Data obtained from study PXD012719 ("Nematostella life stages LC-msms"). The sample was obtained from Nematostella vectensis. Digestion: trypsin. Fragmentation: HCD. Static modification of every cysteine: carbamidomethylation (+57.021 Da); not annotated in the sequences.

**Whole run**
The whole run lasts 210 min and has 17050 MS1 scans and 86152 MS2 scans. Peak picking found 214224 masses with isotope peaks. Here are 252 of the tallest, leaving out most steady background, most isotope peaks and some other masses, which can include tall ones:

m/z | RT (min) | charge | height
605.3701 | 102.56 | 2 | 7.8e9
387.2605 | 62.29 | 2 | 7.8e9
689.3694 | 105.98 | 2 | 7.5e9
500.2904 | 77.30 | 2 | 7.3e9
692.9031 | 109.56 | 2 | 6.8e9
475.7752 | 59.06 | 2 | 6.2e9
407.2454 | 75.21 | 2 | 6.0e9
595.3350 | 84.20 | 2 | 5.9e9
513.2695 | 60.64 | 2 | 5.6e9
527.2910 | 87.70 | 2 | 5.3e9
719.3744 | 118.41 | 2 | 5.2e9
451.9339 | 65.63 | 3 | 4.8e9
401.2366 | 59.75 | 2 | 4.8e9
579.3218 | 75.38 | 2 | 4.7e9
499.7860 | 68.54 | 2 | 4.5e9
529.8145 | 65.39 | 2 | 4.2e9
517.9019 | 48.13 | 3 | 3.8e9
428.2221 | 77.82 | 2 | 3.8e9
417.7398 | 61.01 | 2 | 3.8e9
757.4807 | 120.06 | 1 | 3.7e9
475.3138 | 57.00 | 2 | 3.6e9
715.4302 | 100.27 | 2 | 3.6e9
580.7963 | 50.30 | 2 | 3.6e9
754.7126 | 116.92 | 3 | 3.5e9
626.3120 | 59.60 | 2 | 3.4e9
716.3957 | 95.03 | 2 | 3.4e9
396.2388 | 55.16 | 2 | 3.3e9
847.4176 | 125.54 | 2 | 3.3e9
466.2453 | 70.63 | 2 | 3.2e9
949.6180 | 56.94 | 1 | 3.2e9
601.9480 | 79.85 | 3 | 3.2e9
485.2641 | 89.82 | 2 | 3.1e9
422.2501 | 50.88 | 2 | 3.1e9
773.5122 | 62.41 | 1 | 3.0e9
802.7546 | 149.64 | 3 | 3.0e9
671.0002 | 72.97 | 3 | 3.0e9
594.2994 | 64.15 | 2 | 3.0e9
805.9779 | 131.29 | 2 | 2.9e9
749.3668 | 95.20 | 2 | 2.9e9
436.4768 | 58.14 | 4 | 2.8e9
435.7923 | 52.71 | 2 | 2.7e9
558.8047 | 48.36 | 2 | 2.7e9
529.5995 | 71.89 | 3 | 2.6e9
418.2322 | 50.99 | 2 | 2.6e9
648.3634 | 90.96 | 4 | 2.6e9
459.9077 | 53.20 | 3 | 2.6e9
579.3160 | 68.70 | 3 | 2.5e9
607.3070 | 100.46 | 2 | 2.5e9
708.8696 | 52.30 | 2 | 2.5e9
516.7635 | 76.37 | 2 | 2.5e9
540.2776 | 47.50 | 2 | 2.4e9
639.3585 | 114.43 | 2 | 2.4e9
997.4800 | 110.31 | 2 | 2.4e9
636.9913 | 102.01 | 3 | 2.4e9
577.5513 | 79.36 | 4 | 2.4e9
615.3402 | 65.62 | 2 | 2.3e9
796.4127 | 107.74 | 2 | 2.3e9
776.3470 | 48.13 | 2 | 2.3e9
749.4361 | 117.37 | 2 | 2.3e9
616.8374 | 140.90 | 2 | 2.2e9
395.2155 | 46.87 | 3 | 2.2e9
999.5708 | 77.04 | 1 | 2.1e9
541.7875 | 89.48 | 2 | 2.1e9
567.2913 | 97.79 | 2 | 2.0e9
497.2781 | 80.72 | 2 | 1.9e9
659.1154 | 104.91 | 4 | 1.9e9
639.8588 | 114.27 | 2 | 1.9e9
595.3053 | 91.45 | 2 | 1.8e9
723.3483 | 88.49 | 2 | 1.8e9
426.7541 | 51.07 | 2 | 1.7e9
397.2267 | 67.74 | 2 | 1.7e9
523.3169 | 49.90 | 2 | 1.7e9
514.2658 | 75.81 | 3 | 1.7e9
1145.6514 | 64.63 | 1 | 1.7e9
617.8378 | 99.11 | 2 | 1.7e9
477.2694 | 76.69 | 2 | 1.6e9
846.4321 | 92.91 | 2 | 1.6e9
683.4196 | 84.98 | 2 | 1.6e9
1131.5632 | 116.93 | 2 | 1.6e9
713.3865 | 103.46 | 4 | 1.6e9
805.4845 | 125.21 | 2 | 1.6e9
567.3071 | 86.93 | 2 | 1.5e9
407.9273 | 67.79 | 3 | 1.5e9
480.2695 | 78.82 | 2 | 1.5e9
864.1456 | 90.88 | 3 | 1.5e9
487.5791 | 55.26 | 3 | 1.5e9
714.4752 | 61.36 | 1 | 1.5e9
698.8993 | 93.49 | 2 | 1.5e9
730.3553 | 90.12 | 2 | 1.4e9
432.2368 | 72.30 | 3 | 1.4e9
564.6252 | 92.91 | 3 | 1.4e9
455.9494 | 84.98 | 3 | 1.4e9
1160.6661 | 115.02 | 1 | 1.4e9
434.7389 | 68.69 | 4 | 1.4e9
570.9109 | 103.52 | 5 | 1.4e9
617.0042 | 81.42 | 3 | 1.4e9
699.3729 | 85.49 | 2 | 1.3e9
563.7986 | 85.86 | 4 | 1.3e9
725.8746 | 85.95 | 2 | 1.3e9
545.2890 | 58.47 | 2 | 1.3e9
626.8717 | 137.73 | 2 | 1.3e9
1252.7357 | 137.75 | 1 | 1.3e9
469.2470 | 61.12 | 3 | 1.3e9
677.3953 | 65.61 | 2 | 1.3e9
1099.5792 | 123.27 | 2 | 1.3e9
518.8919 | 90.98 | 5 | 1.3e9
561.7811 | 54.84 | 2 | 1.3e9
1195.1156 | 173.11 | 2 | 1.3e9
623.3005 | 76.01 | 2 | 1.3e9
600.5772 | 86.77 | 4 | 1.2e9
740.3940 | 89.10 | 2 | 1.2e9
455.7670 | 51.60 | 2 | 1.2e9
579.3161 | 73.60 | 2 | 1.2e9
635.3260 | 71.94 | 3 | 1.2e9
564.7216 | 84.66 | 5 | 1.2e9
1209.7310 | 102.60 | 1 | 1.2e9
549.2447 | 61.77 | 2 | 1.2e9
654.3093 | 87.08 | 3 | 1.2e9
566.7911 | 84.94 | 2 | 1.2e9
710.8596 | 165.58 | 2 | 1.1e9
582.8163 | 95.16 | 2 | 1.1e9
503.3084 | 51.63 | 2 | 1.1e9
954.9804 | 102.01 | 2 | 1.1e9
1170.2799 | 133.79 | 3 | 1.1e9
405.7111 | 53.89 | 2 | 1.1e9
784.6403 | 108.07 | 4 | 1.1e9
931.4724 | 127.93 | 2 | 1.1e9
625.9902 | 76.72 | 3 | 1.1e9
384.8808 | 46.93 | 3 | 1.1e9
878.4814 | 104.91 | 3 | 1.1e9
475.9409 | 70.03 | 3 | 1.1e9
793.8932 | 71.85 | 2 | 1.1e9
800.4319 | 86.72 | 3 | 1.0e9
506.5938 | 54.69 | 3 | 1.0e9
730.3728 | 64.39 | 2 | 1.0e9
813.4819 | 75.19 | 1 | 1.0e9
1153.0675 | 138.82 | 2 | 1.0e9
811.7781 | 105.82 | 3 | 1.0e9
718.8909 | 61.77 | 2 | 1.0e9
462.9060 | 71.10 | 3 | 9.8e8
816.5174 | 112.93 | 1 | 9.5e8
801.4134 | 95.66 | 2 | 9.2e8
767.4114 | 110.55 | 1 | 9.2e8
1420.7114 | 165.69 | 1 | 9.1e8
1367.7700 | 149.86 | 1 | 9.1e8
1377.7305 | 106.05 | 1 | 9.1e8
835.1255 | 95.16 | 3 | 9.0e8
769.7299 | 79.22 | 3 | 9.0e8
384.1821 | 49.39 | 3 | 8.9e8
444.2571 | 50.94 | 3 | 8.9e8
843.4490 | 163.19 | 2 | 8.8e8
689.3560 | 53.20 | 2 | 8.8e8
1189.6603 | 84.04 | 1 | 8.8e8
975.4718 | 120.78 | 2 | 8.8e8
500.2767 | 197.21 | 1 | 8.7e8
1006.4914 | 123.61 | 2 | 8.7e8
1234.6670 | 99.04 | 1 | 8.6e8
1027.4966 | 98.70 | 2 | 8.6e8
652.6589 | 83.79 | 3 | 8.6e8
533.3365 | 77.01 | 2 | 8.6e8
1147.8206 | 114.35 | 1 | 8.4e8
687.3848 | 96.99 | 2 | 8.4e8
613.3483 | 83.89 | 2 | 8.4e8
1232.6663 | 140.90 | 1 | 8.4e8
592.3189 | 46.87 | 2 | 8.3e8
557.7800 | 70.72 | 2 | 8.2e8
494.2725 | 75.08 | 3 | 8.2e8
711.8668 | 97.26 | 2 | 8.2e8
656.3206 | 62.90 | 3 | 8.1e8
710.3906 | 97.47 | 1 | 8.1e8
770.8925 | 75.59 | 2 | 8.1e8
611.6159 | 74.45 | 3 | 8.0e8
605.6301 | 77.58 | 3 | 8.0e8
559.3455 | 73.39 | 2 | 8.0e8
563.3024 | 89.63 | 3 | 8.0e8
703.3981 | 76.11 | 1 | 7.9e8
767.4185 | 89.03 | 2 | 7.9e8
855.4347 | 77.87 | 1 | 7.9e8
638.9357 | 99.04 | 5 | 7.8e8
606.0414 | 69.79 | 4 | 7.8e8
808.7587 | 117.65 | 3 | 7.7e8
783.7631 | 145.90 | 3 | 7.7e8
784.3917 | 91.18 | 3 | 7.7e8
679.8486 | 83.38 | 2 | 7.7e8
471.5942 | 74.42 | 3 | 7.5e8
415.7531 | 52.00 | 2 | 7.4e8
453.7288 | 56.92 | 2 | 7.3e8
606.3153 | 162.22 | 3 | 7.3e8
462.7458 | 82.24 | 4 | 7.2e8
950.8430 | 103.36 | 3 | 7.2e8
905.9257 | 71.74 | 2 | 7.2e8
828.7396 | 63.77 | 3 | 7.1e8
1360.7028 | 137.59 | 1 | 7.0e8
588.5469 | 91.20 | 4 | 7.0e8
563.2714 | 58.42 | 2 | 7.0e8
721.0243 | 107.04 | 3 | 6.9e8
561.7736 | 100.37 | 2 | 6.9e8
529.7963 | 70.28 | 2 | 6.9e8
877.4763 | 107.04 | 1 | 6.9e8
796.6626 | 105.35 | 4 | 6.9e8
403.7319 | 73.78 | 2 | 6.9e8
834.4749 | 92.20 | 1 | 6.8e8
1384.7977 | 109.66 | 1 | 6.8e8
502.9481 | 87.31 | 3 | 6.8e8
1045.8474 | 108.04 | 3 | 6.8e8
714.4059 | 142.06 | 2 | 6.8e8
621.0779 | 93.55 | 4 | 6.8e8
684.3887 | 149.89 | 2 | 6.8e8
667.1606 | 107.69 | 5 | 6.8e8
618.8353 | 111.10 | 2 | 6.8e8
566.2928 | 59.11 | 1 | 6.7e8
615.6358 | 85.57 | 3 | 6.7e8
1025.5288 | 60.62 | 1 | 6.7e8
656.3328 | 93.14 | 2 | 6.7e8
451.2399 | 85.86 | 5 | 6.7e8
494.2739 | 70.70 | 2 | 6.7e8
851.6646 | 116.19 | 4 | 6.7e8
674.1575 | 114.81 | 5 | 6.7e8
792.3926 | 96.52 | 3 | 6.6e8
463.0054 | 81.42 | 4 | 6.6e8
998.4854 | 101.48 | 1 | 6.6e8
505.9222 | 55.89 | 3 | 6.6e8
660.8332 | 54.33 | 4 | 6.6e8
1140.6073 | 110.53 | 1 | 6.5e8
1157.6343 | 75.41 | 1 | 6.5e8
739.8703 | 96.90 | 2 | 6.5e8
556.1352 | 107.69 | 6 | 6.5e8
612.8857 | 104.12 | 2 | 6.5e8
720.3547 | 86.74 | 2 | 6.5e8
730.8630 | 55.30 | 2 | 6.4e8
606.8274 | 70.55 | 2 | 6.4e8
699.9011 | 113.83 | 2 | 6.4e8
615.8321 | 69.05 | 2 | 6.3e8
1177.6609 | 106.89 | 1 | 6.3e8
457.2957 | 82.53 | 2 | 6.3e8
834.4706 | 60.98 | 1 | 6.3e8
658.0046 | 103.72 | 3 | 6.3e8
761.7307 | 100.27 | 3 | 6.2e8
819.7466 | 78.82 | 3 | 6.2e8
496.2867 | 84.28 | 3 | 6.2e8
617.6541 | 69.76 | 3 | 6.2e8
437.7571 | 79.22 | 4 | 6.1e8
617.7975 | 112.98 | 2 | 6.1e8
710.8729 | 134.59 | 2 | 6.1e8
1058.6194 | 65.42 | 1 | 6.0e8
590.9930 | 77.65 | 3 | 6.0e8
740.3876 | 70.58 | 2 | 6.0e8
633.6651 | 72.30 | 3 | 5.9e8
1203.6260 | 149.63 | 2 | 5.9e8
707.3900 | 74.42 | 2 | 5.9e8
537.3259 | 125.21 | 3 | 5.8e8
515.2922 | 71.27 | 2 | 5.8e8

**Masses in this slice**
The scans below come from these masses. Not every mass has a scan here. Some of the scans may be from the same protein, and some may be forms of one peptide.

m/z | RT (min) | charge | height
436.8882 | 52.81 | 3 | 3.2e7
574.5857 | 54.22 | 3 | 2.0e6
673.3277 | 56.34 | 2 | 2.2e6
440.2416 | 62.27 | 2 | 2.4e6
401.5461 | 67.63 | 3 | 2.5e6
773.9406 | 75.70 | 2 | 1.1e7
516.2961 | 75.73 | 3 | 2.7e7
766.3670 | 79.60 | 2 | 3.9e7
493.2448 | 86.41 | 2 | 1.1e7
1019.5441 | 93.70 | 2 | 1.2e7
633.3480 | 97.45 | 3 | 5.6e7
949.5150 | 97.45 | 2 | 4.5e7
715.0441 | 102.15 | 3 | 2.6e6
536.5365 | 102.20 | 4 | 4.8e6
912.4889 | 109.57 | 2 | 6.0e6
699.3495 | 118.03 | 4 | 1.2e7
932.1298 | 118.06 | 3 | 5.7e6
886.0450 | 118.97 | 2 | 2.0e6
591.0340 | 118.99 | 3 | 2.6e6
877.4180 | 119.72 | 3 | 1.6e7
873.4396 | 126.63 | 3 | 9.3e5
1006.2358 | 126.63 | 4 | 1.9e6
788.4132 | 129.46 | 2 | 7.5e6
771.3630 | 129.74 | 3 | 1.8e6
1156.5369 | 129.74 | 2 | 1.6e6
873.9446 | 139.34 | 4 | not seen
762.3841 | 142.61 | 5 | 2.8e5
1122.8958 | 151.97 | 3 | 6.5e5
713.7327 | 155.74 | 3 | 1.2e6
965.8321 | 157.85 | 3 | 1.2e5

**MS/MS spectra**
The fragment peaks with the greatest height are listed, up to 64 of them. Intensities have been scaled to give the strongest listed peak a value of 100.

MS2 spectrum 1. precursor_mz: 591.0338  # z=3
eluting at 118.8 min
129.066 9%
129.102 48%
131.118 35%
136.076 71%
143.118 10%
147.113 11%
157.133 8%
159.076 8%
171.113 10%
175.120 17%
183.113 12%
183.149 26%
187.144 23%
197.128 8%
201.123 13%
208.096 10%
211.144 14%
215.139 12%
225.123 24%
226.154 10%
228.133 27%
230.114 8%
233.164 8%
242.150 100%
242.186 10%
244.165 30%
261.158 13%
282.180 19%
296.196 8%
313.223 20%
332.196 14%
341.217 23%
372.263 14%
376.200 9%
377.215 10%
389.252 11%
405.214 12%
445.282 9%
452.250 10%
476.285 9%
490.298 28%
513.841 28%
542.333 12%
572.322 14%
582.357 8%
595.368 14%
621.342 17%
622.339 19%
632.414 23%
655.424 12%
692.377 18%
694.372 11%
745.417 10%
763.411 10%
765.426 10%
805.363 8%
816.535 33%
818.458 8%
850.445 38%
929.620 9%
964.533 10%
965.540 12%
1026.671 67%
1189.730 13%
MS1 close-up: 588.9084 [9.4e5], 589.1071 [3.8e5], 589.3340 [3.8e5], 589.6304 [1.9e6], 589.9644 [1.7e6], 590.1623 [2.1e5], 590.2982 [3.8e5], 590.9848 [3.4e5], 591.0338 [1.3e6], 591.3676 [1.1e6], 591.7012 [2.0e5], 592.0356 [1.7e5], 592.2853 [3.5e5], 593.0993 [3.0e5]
Likeliest peptide: LQVAGLYPIAIFIKPK
Match probability: 99%
Source protein: Uncharacterized protein (NEMVEDRAFT_v1g161775, A7RR66)
Assigned peaks:
mz,ion
129.066,int. AG
129.102,y1-H2O
136.076,imm. Y
143.118,int. VA-CO
147.113,y1
171.113,int. VA
183.149,int. PI-CO
211.144,int. PI
225.123,b2-NH3
226.154,y2-H2O
228.133,int. QV
233.164,int. IF-CO
242.150,b2
242.186,int. IK
244.165,y2
261.158,int. IF
282.180,int. PIA
313.223,a3
332.196,int. AIF
341.217,b3
372.263,y3
389.252,int. FIK
405.214,int. AGLY
445.282,int. IAIF
452.250,b5-NH3
513.841,y9(2+)
542.333,int. PIAIF
582.357,b6
595.368,y10(2+)
632.414,y5
745.417,b7
816.535,y7
929.620,y8
1026.671,y9
1189.730,y10

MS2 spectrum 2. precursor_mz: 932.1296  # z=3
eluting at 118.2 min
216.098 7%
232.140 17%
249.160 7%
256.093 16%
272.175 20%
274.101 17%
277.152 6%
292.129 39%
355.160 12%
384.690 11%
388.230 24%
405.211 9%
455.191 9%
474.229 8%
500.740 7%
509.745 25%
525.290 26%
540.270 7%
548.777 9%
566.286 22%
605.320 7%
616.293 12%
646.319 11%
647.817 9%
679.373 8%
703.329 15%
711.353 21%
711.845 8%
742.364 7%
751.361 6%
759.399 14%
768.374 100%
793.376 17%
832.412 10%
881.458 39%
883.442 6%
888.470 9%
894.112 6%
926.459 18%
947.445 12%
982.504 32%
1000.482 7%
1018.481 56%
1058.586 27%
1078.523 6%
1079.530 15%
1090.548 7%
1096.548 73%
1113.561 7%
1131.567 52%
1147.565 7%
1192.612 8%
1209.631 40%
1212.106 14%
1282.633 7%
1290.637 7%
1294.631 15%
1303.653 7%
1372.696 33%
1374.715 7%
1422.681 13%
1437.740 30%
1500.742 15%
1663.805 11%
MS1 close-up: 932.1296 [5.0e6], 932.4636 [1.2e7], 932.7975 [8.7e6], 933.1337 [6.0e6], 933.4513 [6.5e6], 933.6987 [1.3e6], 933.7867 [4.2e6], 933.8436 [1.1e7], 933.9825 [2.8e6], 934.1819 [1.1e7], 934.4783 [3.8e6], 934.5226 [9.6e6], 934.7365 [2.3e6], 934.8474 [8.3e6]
Likeliest peptide: DGTVKDSPFAIYQYLNTIGGEHGVGR
Match probability: 99%
Source protein: Argininosuccinate synthase (NEMVEDRAFT_v1g173898, A7SSL8)
Assigned peaks:
mz,ion
216.098,int. NT
232.140,y2
249.160,int. IY-CO
256.093,b3-H2O
274.101,b3
277.152,int. IY
292.129,int. YQ
355.160,b4-H2O
384.690,y8(2+)
388.230,y4
405.211,int. IYQ
455.191,int. YQY
474.229,b9(2+)
500.740,b10-H2O(2+)
509.745,b10(2+)
525.290,y5
540.270,y11-NH3(2+)
548.777,y11(2+)
566.286,b11(2+)
605.320,y12(2+)
616.293,b6
647.817,b12(2+)
703.329,b7
711.353,y7
711.845,b13(2+)
742.364,y14-NH3(2+)
768.374,y8
793.376,b14(2+)
832.412,y15(2+)
881.458,y9
926.459,prec-NH3(3+)
947.445,b9
982.504,y10
1018.481,b10
1079.530,y11-NH3
1096.548,y11
1113.561,b11-H2O
1131.567,b11
1147.565,y21(2+)
1192.612,y12-NH3
1209.631,y12
1294.631,b12
1372.696,y13
1422.681,b13
1500.742,y14
1663.805,y15

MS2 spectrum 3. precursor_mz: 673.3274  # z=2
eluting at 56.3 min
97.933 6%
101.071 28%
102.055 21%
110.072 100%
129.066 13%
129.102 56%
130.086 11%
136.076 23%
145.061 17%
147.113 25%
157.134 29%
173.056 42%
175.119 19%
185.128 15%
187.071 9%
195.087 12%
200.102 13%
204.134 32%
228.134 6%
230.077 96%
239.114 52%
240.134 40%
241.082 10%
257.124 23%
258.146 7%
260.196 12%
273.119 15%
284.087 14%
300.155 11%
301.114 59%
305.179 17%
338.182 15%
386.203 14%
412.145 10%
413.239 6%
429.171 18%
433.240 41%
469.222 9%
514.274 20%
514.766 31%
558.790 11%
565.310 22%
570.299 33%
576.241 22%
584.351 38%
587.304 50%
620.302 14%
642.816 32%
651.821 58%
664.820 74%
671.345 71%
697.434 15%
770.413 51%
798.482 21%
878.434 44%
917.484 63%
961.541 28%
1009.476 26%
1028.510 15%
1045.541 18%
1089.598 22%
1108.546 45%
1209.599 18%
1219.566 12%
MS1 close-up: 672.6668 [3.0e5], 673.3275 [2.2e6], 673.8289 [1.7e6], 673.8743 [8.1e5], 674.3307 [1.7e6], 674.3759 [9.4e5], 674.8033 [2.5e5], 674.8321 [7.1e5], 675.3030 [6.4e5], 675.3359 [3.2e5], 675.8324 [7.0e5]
Likeliest peptide: (carb)-EGAQFVTHGATGK
Match probability: 90%
Source protein: Argininosuccinate synthase (NEMVEDRAFT_v1g173898, A7SSL8)
Assigned peaks:
mz,ion
101.071,imm. Q
102.055,imm. E
110.072,imm. H
129.066,int. GA
129.102,y1-H2O
130.086,y1-NH3
145.061,a1
147.113,y1
173.056,b1
195.087,int. HG
200.102,int. AQ
204.134,y2
230.077,b2
239.114,int. TH
257.124,int. GAQ
273.119,a3
301.114,b3
305.179,y3
338.182,int. VTH
412.145,b4-NH3
429.171,b4
433.240,y5
514.274,y10-H2O(2+)
514.766,y10-NH3(2+)
558.790,y11(2+)
570.299,y6
576.241,b5
587.304,y12(2+)
664.820,prec-NH3(2+)
671.345,y7
770.413,y8
917.484,y9
1028.510,y10-NH3
1045.541,y10

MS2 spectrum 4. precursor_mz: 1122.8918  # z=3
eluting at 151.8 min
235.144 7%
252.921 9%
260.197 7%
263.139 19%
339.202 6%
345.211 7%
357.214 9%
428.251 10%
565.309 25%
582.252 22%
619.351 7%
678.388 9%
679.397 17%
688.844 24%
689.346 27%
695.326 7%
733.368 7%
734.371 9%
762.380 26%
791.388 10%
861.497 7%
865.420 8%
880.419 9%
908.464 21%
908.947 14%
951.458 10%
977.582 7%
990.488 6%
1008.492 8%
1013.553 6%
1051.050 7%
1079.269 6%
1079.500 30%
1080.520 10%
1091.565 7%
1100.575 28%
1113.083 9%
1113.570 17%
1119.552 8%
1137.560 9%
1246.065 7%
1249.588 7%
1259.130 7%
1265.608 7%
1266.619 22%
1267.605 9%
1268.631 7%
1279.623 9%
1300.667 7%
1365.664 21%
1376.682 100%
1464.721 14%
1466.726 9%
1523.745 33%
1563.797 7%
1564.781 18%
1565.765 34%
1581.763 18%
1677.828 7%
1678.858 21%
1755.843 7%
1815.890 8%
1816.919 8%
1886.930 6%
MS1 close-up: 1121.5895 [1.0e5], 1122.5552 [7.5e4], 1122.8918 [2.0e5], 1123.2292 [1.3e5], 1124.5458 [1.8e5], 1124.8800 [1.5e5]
Likeliest peptide: VYIEDLKEEFVTDFIFPSLQANAIYEDR isolated at M+2
Match probability: 99%
Source protein: Argininosuccinate synthase (NEMVEDRAFT_v1g173898, A7SSL8)
Assigned peaks:
mz,ion
235.144,a2
263.139,b2
357.214,int. DLK
582.252,y4
688.844,y12(2+)
689.346,y12(2+) iso1
695.326,y5
733.368,b6
734.371,b6 iso1
762.380,y13(2+)
791.388,b13(2+)
880.419,y7
951.458,y8
1079.500,y9
1091.565,a9
1119.552,b9
1249.588,b10-NH3
1266.619,b10
1279.623,y11
1376.682,y12
1464.721,b25-H2O(2+)
1466.726,b12
1523.745,y13
1581.763,b13

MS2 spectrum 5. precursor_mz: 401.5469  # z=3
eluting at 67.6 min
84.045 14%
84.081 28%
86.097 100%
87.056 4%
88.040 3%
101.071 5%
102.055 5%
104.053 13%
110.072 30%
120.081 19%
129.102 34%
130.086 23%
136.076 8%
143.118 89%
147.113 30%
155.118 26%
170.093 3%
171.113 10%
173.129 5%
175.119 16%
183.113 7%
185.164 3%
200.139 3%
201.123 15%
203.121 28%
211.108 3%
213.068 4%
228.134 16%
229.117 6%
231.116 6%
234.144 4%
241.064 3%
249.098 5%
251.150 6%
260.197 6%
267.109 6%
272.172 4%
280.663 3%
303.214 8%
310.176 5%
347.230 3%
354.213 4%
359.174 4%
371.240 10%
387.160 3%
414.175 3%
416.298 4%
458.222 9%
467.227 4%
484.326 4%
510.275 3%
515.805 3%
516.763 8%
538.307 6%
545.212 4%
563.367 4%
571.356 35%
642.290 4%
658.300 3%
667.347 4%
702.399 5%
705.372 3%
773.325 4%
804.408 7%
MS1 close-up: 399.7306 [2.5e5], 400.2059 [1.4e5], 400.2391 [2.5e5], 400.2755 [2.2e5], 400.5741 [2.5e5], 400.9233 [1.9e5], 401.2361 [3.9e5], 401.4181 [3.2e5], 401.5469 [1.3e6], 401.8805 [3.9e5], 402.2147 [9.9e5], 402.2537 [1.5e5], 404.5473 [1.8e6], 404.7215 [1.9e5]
Likeliest peptide: GIVEHEFMIK
Match probability: 99%
Source protein: Uncharacterized protein (NEMVEDRAFT_v1g234118, A7RKI8)
Assigned peaks:
mz,ion
84.045,imm. E-H2O
84.081,imm. K-NH3
86.097,imm. L/I
102.055,imm. E
104.053,imm. M
110.072,imm. H
120.081,imm. F
129.102,y1-H2O
130.086,y1-NH3
143.118,a2
147.113,y1
171.113,b2
201.123,int. VE-CO
211.108,int. VE-H2O
229.117,int. VE
249.098,int. EH-H2O
260.197,y2
267.109,int. EH
414.175,int. HEF
458.222,y7-H2O(2+)
467.227,y7(2+)
516.763,y8(2+)
538.307,y4
667.347,y5
804.408,y6

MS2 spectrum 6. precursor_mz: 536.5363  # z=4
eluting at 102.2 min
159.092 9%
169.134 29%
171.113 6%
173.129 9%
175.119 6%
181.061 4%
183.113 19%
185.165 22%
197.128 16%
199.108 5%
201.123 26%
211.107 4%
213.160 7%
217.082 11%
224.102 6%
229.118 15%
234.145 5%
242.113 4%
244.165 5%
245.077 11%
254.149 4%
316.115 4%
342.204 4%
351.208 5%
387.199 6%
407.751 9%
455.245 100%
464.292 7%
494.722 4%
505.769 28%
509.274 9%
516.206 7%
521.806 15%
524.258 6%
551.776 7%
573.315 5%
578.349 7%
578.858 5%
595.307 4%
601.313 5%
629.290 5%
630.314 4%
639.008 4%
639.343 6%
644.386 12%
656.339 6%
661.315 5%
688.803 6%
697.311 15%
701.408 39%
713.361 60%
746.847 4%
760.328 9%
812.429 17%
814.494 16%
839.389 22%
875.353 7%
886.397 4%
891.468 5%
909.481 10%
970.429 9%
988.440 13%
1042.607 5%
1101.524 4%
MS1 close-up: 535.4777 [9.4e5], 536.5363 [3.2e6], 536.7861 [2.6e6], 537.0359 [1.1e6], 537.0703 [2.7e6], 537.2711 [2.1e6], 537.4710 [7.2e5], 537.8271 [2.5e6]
Likeliest peptide: EVLDREDMIDLLGPRPFK
Match probability: 90%
Source protein: AAA+ ATPase domain-containing protein (NEMVEDRAFT_v1g107005, A7S706)
Assigned peaks:
mz,ion
201.123,a2
211.107,b2-H2O
229.118,b2
342.204,b3
351.208,y6(2+)
407.751,y7(2+)
464.292,y8(2+)
494.722,b8(2+)
516.206,int. DRED
521.806,y9(2+)
578.349,y10(2+)
601.313,y15(3+)
639.008,y16(3+)
639.343,y16(3+) iso1
644.386,y5
701.408,y6
814.494,y7
839.389,b7-H2O
970.429,b8-H2O
988.440,b8
1042.607,y9
1101.524,b9

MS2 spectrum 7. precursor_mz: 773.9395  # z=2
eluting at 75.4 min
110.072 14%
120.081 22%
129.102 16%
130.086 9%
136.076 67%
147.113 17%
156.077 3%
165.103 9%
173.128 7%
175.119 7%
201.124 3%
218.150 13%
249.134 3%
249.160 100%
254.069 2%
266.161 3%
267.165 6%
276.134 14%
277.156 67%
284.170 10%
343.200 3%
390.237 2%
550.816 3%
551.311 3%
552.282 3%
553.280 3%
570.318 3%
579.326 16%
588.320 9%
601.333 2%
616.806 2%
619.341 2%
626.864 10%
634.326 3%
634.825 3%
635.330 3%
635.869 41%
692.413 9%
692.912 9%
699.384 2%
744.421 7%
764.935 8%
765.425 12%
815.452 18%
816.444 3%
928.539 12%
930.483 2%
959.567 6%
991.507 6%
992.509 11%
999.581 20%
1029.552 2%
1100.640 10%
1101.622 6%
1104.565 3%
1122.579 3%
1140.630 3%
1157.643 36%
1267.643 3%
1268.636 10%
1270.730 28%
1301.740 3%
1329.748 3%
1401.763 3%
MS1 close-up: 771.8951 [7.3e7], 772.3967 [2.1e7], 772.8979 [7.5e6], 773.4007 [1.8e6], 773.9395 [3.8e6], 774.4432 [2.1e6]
Likeliest peptide: YLLGTAIARPCIAK
Match probability: 99%
Source protein: Argininosuccinate synthase (NEMVEDRAFT_v1g173898, A7SSL8)
Assigned peaks:
mz,ion
129.102,y1-H2O
130.086,y1-NH3
136.076,imm. Y
147.113,y1
201.124,y2-NH3
218.150,y2
249.160,a2
277.156,b2
343.200,int. LGTA
390.237,b3
550.816,y10(2+)
570.318,y11-H2O(2+)
579.326,y11(2+)
588.320,y5
601.333,b6-H2O
619.341,b6
626.864,y12-H2O(2+)
635.869,y12(2+)
692.413,y13(2+)
692.912,y13(2+) iso1
744.421,y6
764.935,prec-H2O(2+)
765.425,prec-NH3(2+)
815.452,y7
928.539,y8
959.567,b9
999.581,y9
1100.640,y10
1140.630,y11-NH3
1157.643,y11
1270.730,y12
1301.740,a12
1329.748,b12

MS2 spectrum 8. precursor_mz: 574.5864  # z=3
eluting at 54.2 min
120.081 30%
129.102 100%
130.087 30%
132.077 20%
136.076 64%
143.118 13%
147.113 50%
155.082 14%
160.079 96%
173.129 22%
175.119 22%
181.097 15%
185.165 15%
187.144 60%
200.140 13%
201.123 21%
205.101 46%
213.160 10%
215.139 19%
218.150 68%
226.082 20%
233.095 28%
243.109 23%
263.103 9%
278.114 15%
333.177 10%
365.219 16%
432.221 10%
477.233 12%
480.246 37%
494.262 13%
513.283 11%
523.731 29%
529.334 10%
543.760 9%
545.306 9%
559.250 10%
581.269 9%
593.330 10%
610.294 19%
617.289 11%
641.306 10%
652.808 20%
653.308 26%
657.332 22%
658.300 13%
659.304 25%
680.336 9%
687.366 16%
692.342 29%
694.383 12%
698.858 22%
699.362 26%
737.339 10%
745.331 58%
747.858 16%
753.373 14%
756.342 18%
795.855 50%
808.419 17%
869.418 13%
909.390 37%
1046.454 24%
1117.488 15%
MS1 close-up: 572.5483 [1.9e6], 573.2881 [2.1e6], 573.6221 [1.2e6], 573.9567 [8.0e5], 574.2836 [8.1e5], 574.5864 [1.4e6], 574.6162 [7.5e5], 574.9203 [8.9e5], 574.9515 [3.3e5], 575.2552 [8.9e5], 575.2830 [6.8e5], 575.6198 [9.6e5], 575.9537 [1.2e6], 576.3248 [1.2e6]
Likeliest peptide: MTGDSLAHGDQDEFAK
Match probability: 99%
Source protein: Calponin-homology (CH) domain-containing protein (NEMVEDRAFT_v1g244220, A7SC03)
Assigned peaks:
mz,ion
120.081,imm. F
129.102,y1-H2O
130.087,y1-NH3
147.113,y1
200.140,y2-H2O
201.123,y2-NH3
205.101,a2
218.150,y2
233.095,b2
365.219,y3
477.233,y4-NH3
494.262,y4
523.731,y9(2+)
559.250,y10(2+)
659.304,y12(2+)
737.339,y6
745.331,y14(2+)
795.855,y15(2+)
909.390,y8
1046.454,y9
1117.488,y10

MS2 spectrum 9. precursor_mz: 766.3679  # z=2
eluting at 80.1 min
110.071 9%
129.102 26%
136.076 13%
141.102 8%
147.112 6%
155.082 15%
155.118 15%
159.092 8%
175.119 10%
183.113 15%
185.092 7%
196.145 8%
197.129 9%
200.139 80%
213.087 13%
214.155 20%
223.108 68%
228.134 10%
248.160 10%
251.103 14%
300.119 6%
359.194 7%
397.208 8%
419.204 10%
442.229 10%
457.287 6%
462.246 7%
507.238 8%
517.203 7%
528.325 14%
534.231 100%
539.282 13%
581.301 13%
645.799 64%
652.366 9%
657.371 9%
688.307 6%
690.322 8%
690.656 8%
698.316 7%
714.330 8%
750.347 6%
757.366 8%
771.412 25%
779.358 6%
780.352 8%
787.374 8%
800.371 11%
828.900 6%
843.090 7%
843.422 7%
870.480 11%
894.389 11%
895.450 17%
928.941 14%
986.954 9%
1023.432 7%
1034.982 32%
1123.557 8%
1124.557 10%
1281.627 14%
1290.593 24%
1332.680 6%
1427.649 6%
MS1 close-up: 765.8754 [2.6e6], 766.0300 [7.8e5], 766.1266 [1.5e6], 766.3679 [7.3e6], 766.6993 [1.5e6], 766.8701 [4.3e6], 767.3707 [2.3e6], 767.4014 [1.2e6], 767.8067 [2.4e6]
Likeliest peptide: QLPGLENCITACR
Match probability: 99%
Source protein: Transmembrane protein 214 (NEMVEDRAFT_v1g244785, A7SEU8)
Assigned peaks:
mz,ion
175.119,y1
214.155,a2
507.238,y4
645.799,y11(2+)
757.366,prec-H2O(2+)
780.352,y6
894.389,y7
1023.432,y8
1290.593,y11

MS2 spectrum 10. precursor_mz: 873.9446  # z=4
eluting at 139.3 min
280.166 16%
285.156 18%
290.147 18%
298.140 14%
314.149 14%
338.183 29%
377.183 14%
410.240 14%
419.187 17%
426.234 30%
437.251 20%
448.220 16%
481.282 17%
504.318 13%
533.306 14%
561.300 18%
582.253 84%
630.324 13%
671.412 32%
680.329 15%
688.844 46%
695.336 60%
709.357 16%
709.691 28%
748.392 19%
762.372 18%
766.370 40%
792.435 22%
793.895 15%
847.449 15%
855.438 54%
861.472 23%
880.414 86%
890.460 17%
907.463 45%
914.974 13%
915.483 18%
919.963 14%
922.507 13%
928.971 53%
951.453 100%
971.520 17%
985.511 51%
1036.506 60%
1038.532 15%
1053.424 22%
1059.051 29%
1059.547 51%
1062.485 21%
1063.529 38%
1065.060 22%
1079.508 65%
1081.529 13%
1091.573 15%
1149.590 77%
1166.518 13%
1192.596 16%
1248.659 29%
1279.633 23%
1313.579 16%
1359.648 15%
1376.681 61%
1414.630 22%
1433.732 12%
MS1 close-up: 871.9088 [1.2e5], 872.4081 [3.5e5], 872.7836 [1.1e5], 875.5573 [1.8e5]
Likeliest peptide: KVYIEDLKEEFVTDFIFPSLQANAIYEDR
Match probability: 99%
Source protein: Argininosuccinate synthase (NEMVEDRAFT_v1g173898, A7SSL8)
Assigned peaks:
mz,ion
290.147,y2
419.187,y3
426.234,int. PSLQ
504.318,b4
582.253,y4
680.329,y12-NH3(2+)
688.844,y12(2+)
695.336,y5
748.392,b6
762.372,y13(2+)
766.370,y6
855.438,b14(2+)
861.472,b7
880.414,y7
919.963,b15-H2O(2+)
928.971,b15(2+)
951.453,y8
985.511,b16(2+)
1059.051,b17(2+)
1059.547,b17(2+) iso1
1062.485,y9-NH3
1079.508,y9
1192.596,y10
1279.633,y11
1359.648,y12-NH3
1376.681,y12

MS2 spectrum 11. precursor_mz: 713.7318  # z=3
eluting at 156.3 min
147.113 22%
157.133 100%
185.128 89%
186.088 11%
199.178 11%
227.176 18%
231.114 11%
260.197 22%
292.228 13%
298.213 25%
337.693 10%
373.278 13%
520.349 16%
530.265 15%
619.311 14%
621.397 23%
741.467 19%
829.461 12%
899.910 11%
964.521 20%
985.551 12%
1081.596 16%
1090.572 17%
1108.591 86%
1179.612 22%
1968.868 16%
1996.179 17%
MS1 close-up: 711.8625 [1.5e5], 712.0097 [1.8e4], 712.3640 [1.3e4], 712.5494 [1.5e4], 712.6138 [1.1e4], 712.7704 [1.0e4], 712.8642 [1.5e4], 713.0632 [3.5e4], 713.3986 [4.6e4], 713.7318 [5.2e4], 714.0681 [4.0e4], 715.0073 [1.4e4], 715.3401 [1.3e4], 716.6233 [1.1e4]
Likeliest peptide: no peptide assigned

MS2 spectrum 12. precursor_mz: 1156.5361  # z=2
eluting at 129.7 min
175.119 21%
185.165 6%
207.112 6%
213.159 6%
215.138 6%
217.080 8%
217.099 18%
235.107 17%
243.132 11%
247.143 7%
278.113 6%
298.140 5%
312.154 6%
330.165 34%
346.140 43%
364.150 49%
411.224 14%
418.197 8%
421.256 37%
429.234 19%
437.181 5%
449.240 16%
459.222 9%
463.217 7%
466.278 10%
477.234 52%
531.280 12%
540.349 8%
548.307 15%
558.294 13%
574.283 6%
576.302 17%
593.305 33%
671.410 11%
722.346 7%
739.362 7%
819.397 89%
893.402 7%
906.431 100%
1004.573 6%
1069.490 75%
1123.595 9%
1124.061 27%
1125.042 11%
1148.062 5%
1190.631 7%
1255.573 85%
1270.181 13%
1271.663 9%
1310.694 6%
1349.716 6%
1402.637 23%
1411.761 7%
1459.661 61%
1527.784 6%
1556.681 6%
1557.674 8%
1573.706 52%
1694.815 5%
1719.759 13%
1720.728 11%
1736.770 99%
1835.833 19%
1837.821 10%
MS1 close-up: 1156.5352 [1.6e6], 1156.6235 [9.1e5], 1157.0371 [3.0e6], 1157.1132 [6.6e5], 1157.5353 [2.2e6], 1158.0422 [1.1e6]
Likeliest peptide: FSELVYNGFWYSPEGDFVR
Match probability: 99%
Source protein: Argininosuccinate synthase (NEMVEDRAFT_v1g173898, A7SSL8)
Assigned peaks:
mz,ion
175.119,y1
185.165,int. LV-CO
207.112,a2
213.159,int. LV
215.138,int. EL-CO
217.080,int. SE
217.099,b2-H2O
235.107,b2
243.132,int. EL
247.143,int. FV
278.113,int. YN
312.154,int. SEL-H2O
330.165,int. SEL
346.140,b3-H2O
364.150,b3
421.256,y3
429.234,int. SELV
437.181,int. WYS
449.240,a4
459.222,b4-H2O
477.234,b4
548.307,a5
558.294,b5-H2O
576.302,b5
593.305,y5
722.346,y6
739.362,b6
819.397,y7
893.402,b8-NH3
906.431,y8
1069.490,y9
1255.573,y10
1402.637,y11
1459.661,y12
1556.681,y13-NH3
1557.674,y13-NH3 iso1
1573.706,y13
1719.759,b14
1736.770,y14
1835.833,y15

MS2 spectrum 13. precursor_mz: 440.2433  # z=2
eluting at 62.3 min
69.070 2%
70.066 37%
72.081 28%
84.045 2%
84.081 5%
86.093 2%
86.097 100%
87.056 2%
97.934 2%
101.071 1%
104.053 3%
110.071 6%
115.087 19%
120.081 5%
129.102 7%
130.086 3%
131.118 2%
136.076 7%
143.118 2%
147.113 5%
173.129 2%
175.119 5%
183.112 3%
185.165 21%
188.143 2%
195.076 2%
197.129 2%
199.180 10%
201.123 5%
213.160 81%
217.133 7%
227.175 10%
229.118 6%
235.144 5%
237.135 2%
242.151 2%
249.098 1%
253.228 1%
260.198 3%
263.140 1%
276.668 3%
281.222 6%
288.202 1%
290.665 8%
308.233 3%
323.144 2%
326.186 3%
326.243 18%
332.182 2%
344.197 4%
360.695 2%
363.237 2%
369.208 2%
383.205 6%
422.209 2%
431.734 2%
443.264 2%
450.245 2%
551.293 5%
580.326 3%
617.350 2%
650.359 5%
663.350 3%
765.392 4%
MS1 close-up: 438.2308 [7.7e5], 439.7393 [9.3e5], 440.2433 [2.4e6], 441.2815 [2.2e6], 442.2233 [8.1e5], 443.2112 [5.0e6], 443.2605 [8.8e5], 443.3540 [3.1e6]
Likeliest peptide: VYIEDLK
Match probability: 70%
Source protein: Argininosuccinate synthase (NEMVEDRAFT_v1g173898, A7SSL8), if the peptide is right
Assigned peaks:
mz,ion
72.081,imm. V
84.045,imm. E-H2O
84.081,imm. K-NH3
86.097,imm. L/I
129.102,y1-H2O
130.086,y1-NH3
136.076,imm. Y
147.113,y1
235.144,a2
260.198,y2
263.140,b2
431.734,prec-NH3(2+)
617.350,y5

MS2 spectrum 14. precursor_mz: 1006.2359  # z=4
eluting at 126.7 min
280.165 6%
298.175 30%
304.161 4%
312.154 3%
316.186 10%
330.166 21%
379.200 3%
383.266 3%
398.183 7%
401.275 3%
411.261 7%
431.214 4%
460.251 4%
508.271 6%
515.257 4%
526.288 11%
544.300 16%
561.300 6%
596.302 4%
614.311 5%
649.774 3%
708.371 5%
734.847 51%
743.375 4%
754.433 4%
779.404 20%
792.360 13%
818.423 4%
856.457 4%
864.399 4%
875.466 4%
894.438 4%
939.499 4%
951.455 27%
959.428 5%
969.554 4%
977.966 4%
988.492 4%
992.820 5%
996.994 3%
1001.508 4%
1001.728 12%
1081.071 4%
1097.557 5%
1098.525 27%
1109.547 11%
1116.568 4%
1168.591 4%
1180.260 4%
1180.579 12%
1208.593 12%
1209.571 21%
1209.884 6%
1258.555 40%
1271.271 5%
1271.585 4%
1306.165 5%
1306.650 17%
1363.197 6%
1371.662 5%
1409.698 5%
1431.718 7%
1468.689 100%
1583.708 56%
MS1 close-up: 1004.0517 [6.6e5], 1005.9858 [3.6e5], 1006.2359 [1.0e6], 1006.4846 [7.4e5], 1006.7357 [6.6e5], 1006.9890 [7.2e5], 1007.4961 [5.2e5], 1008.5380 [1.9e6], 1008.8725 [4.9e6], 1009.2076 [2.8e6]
Likeliest peptide: NPWSMDANLMHISYEAGILENPKTQAPEDIYLMTK isolated at M+1
Match probability: 80%
Other possibilities: NPWSMDANLMHISYEAGILEN(deam)PKTQAPEDIYLMTK, probability 5%
The 1 Da shift has two readings: isotope or deamidation.
Source protein: Argininosuccinate synthase (NEMVEDRAFT_v1g173898, A7SSL8)
Assigned peaks (top candidate):
mz,ion
379.200,y3
398.183,b3
959.428,b17(2+)
1001.728,prec-NH3(4+)
1081.071,y19(2+)
1097.557,y29(3+)
1109.547,y9
1116.568,y20(2+)
1180.579,y10
1208.593,y32(3+)
1306.165,y23(2+)
1409.698,y12

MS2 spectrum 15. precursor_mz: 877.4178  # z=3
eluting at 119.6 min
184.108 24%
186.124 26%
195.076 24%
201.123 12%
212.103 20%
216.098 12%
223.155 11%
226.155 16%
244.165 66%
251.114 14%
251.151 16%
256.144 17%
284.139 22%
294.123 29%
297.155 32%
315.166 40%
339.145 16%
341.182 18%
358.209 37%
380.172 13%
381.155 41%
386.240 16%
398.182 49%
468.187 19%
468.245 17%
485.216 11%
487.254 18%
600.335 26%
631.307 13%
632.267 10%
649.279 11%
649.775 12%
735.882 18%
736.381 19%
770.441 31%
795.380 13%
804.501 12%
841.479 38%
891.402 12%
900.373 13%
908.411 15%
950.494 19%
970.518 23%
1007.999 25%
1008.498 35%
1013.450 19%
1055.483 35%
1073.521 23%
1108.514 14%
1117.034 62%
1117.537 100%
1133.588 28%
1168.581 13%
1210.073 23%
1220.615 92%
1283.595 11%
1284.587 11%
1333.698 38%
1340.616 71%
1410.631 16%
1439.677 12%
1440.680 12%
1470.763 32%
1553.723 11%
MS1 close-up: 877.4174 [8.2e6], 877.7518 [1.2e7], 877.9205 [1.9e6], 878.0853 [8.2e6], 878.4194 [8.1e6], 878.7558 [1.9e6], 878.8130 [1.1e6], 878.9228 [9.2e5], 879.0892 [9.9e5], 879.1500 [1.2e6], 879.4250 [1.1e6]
Likeliest peptide: NPWSMDANLMHISYEAGILENPK
Match probability: 99%
Source protein: Argininosuccinate synthase (NEMVEDRAFT_v1g173898, A7SSL8)
Assigned peaks:
mz,ion
184.108,a2
195.076,b2-NH3
201.123,int. IS
212.103,b2
223.155,int. HI-CO
226.155,y2-H2O
244.165,y2
251.151,int. HI
256.144,int. PW-CO
284.139,int. PW
341.182,y3-NH3
358.209,y3
380.172,b3-H2O
381.155,b3-NH3
398.182,b3
468.187,b4-NH3
485.216,b4
487.254,y4
600.335,y5
649.279,b11(2+)
649.775,b11(2+) iso1
735.882,y13(2+)
736.381,y13(2+) iso1
770.441,y7
841.479,y8
950.494,y17(2+)
970.518,y9
1007.999,y18(2+)
1008.498,y18(2+) iso1
1073.521,y19(2+)
1108.514,y20-NH3(2+)
1117.034,y20(2+)
1117.537,y20(2+) iso1
1133.588,y10
1210.073,y21(2+)
1220.615,y11
1333.698,y12
1410.631,b12
1470.763,y13

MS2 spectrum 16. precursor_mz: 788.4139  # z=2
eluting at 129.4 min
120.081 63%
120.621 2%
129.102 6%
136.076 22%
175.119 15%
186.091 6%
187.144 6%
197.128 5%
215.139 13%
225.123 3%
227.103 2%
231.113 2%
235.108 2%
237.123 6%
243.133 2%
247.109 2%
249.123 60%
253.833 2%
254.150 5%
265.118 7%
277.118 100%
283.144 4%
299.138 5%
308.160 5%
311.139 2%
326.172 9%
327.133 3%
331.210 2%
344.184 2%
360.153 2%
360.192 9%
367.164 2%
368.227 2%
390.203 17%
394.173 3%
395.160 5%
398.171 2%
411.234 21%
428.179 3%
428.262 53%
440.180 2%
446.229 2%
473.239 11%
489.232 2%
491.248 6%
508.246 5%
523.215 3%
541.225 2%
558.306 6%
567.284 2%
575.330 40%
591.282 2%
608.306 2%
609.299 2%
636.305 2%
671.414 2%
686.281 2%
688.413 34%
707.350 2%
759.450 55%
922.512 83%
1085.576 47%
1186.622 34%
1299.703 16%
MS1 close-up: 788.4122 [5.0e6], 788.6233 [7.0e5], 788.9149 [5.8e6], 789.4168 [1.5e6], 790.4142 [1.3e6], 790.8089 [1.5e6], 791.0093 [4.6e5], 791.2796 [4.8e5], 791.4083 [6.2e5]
Likeliest peptide: FELTYYALFPGVR
Match probability: 99%
Source protein: Argininosuccinate synthase (NEMVEDRAFT_v1g173898, A7SSL8)
Assigned peaks:
mz,ion
120.081,imm. F
136.076,imm. Y
175.119,y1
187.144,int. LT-CO
197.128,int. LT-H2O
215.139,int. LT
225.123,int. EL-H2O
235.108,int. YA
237.123,int. TY-CO
243.133,int. EL
247.109,int. TY-H2O
249.123,a2
254.150,int. PGV
265.118,int. TY
277.118,b2
299.138,int. YY-CO
327.133,int. YY
331.210,y3
390.203,b3
398.171,int. YYA
411.234,y4-NH3
428.179,int. TYY
428.262,y4
473.239,b4-H2O
491.248,b4
558.306,y5-NH3
575.330,y5
636.305,b5-H2O
688.413,y6
759.450,y7
922.512,y8
1085.576,y9
1186.622,y10
1299.703,y11

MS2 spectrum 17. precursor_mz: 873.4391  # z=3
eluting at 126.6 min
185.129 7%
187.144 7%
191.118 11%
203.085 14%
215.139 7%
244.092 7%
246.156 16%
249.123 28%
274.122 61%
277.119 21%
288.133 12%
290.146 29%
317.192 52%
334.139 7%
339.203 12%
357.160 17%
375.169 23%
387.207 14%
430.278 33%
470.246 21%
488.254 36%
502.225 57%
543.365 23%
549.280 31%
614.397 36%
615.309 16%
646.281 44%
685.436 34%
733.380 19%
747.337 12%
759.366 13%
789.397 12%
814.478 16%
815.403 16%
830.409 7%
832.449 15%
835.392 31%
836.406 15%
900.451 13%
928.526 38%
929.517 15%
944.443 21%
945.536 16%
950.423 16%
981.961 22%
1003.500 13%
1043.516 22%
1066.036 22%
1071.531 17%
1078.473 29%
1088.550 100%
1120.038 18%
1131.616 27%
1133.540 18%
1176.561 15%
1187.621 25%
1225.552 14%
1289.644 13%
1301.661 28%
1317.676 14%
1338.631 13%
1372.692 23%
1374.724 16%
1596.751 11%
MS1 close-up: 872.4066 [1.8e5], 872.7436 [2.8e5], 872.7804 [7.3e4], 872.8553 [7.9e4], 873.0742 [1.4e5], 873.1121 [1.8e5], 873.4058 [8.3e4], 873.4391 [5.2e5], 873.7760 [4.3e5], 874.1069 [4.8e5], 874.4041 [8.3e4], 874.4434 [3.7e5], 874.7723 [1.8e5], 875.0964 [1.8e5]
Likeliest peptide: MAALTPGFTGADIANVCNEAALIAAR
Match probability: 99%
Source protein: AAA+ ATPase domain-containing protein (NEMVEDRAFT_v1g107005, A7S706)
Assigned peaks:
mz,ion
185.129,int. AL
187.144,int. LT-CO
203.085,b2
215.139,int. LT
244.092,int. NE
246.156,y2
249.123,int. FT
274.122,b3
317.192,y3
387.207,b4
430.278,y4
470.246,b5-H2O
488.254,b5
543.365,y5
614.397,y6
685.436,y7
789.397,b8
814.478,y8
928.526,y9
1066.036,y21(2+)
1071.531,y10-NH3
1088.550,y10
1133.540,b12
1187.621,y11
1301.661,y12
1372.692,y13

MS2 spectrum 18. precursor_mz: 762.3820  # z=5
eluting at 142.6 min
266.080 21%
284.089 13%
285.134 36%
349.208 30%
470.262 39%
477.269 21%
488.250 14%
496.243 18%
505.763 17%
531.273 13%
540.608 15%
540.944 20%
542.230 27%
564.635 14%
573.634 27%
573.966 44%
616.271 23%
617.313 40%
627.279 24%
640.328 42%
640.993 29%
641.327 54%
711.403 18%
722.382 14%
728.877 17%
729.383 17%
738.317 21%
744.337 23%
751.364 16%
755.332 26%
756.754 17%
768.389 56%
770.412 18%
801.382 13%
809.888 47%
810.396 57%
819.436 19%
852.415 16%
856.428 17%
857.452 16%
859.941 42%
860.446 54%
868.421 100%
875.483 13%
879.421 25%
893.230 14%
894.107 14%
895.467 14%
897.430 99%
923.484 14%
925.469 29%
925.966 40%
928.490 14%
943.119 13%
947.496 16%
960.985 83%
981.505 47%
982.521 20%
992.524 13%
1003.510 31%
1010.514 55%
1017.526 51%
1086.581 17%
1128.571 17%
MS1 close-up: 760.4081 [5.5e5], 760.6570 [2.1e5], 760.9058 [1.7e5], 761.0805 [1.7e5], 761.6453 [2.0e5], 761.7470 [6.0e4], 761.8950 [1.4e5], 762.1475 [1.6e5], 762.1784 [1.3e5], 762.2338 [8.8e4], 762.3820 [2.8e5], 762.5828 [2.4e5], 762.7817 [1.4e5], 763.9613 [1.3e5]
Likeliest peptide: HTNIKDFFPAFQGDPHKLEDVQNFILQMFDSK isolated at M+1
Match probability: 85%
Source protein: Uncharacterized protein (NEMVEDRAFT_v1g234118, A7RKI8)
Assigned peaks:
mz,ion
496.243,y4
616.271,int. PAFQGD
627.279,y5
738.317,y6-NH3
755.332,y6
801.382,b14-NH3(2+)
809.888,b14(2+)
810.396,b14(2+) iso1
856.428,b7
868.421,y7
879.421,y22(3+)
981.505,y8
1003.510,b8
1128.571,y9

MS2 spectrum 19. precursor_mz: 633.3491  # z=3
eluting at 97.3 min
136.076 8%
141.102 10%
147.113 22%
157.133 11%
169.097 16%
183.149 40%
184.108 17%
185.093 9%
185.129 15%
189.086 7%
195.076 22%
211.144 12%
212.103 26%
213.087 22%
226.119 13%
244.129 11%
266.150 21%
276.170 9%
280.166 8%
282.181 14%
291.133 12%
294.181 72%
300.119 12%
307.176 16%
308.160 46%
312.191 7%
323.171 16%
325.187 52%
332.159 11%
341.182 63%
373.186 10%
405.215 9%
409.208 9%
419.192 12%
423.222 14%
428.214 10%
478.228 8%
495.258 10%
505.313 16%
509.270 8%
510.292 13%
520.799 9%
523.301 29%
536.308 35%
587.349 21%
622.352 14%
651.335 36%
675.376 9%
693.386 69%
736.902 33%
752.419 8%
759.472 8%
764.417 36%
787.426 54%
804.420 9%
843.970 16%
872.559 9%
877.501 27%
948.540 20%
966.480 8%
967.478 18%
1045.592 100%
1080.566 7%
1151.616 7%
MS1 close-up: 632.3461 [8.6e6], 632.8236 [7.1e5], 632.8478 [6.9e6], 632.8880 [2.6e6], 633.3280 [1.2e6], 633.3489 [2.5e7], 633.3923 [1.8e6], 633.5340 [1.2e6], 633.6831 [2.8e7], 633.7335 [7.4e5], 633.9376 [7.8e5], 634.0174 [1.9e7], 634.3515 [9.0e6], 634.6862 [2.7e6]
Likeliest peptide: NPITSPDKPALLDIEFK
Match probability: 99%
Source protein: Argininosuccinate synthase (NEMVEDRAFT_v1g173898, A7SSL8)
Assigned peaks:
mz,ion
141.102,int. PA-CO
147.113,y1
157.133,int. AL-CO
169.097,int. PA
183.149,int. PI-CO
184.108,a2
185.093,int. SP
185.129,int. AL
189.086,int. TS
195.076,b2-NH3
211.144,int. PI
212.103,b2
213.087,int. PD
244.129,int. DK
276.170,y2-H2O
282.181,int. PAL
294.181,y2
300.119,int. SPD
307.176,b3-H2O
308.160,b3-NH3
312.191,int. PIT
325.187,b3
341.182,int. PDK
405.215,y3-H2O
409.208,b4-NH3
423.222,y3
428.214,int. SPDK
495.258,b5-H2O
509.270,int. PDKPA
510.292,int. PALLD
523.301,y9(2+)
536.308,y4
587.349,y10(2+)
622.352,int. PDKPAL
651.335,y5
693.386,y12(2+)
736.902,y13(2+)
764.417,y6
787.426,y14(2+)
843.970,y15(2+)
877.501,y7
948.540,y8
1045.592,y9

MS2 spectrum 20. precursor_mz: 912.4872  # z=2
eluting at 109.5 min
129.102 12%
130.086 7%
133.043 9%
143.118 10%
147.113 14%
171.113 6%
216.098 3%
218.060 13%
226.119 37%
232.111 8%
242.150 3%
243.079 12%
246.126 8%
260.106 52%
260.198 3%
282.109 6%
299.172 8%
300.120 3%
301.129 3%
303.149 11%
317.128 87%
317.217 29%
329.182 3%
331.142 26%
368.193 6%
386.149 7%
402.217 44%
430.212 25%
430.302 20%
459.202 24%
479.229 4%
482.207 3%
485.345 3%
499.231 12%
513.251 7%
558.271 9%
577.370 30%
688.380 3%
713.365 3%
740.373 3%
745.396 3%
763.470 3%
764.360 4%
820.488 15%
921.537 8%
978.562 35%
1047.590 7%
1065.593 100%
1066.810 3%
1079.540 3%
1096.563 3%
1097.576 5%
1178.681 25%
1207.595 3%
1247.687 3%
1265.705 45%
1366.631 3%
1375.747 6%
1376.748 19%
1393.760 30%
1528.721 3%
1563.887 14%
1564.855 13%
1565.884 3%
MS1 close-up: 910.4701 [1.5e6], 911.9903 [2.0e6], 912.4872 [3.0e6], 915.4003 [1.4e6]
Likeliest peptide: no reliable match

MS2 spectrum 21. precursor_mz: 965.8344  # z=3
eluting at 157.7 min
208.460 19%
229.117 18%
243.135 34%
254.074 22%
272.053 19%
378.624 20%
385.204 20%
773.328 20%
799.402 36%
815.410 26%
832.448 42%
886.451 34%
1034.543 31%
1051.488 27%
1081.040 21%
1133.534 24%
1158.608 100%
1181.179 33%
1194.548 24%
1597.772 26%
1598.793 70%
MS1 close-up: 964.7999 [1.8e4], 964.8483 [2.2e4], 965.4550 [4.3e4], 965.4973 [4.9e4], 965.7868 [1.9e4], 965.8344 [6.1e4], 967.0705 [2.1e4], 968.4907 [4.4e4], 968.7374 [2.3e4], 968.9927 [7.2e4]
Likeliest peptide: EALAIMWALGQLPNNNPTQGMAVWLR isolated at M+1
Match probability: 60%
Source protein: Transmembrane protein 214 (NEMVEDRAFT_v1g244785, A7SEU8), if the peptide is right
Assigned peaks:
mz,ion
385.204,b4
799.402,y14(2+)
815.410,b7
832.448,y7
886.451,b8
1158.608,y10
1597.772,y14

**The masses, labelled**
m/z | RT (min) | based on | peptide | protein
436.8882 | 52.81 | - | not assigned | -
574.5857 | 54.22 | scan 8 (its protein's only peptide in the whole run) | MTGDSLAHGDQDEFAK | Calponin-homology (CH) domain-containing protein (A7SC03) (rests on one peptide)
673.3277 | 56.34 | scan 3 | (carb)-EGAQFVTHGATGK | Argininosuccinate synthase (A7SSL8)
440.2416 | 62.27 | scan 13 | VYIEDLK (uncertain) | Argininosuccinate synthase (A7SSL8), if the peptide is right
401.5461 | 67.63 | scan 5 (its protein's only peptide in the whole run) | GIVEHEFMIK | Uncharacterized protein (A7RKI8) (rests on one peptide)
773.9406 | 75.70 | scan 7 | YLLGTAIARPCIAK | Argininosuccinate synthase (A7SSL8)
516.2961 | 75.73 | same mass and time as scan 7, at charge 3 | YLLGTAIARPCIAK | Argininosuccinate synthase (A7SSL8)
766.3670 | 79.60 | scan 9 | QLPGLENCITACR | Transmembrane protein 214 (A7SEU8)
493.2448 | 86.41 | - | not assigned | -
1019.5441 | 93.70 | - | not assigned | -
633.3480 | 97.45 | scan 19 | NPITSPDKPALLDIEFK | Argininosuccinate synthase (A7SSL8)
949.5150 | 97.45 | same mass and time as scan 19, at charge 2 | NPITSPDKPALLDIEFK | Argininosuccinate synthase (A7SSL8)
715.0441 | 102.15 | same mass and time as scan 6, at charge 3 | EVLDREDMIDLLGPRPFK | AAA+ ATPase domain-containing protein (A7S706)
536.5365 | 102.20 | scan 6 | EVLDREDMIDLLGPRPFK | AAA+ ATPase domain-containing protein (A7S706)
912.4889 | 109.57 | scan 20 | not assigned | -
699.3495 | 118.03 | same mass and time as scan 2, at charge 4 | DGTVKDSPFAIYQYLNTIGGEHGVGR | Argininosuccinate synthase (A7SSL8)
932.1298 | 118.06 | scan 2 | DGTVKDSPFAIYQYLNTIGGEHGVGR | Argininosuccinate synthase (A7SSL8)
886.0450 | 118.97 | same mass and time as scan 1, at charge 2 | LQVAGLYPIAIFIKPK | Uncharacterized protein (A7RR66)
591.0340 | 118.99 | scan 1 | LQVAGLYPIAIFIKPK | Uncharacterized protein (A7RR66)
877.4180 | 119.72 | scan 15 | NPWSMDANLMHISYEAGILENPK | Argininosuccinate synthase (A7SSL8)
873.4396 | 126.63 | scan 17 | MAALTPGFTGADIANVCNEAALIAAR | AAA+ ATPase domain-containing protein (A7S706)
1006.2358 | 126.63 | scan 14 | NPWSMDANLMHISYEAGILENPKTQAPEDIYLMTK isolated at M+1 (uncertain) | Argininosuccinate synthase (A7SSL8)
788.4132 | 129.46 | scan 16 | FELTYYALFPGVR | Argininosuccinate synthase (A7SSL8)
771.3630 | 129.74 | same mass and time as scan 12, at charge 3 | FSELVYNGFWYSPEGDFVR | Argininosuccinate synthase (A7SSL8)
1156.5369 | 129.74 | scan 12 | FSELVYNGFWYSPEGDFVR | Argininosuccinate synthase (A7SSL8)
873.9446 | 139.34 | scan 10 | KVYIEDLKEEFVTDFIFPSLQANAIYEDR | Argininosuccinate synthase (A7SSL8)
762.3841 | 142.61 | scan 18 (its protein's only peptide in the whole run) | HTNIKDFFPAFQGDPHKLEDVQNFILQMFDSK isolated at M+1 | Uncharacterized protein (A7RKI8) (rests on one peptide)
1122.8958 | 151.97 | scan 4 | VYIEDLKEEFVTDFIFPSLQANAIYEDR isolated at M+2 | Argininosuccinate synthase (A7SSL8)
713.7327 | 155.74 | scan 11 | not assigned | -
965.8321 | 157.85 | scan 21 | EALAIMWALGQLPNNNPTQGMAVWLR isolated at M+1 (uncertain) | Transmembrane protein 214 (A7SEU8), if the peptide is right

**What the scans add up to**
- Scans 2, 3, 4, 7, 10, 12, 14, 15, 16 and 19: 10 peptides of Argininosuccinate synthase (NEMVEDRAFT_v1g173898, A7SSL8). These scans cover residues 61-103, 112-124, 131-143, 180-231, 243-268 and 320-338 of its 401 residues. Scan 13 may belong here too.
- Scans 5 and 18: 2 peptides of Uncharacterized protein (NEMVEDRAFT_v1g234118, A7RKI8). These scans cover residues 187-196 and 284-315 of its 358 residues.
- Scans 6 and 17: 2 peptides of AAA+ ATPase domain-containing protein (NEMVEDRAFT_v1g107005, A7S706). These scans cover residues 346-371 and 571-588 of its 633 residues.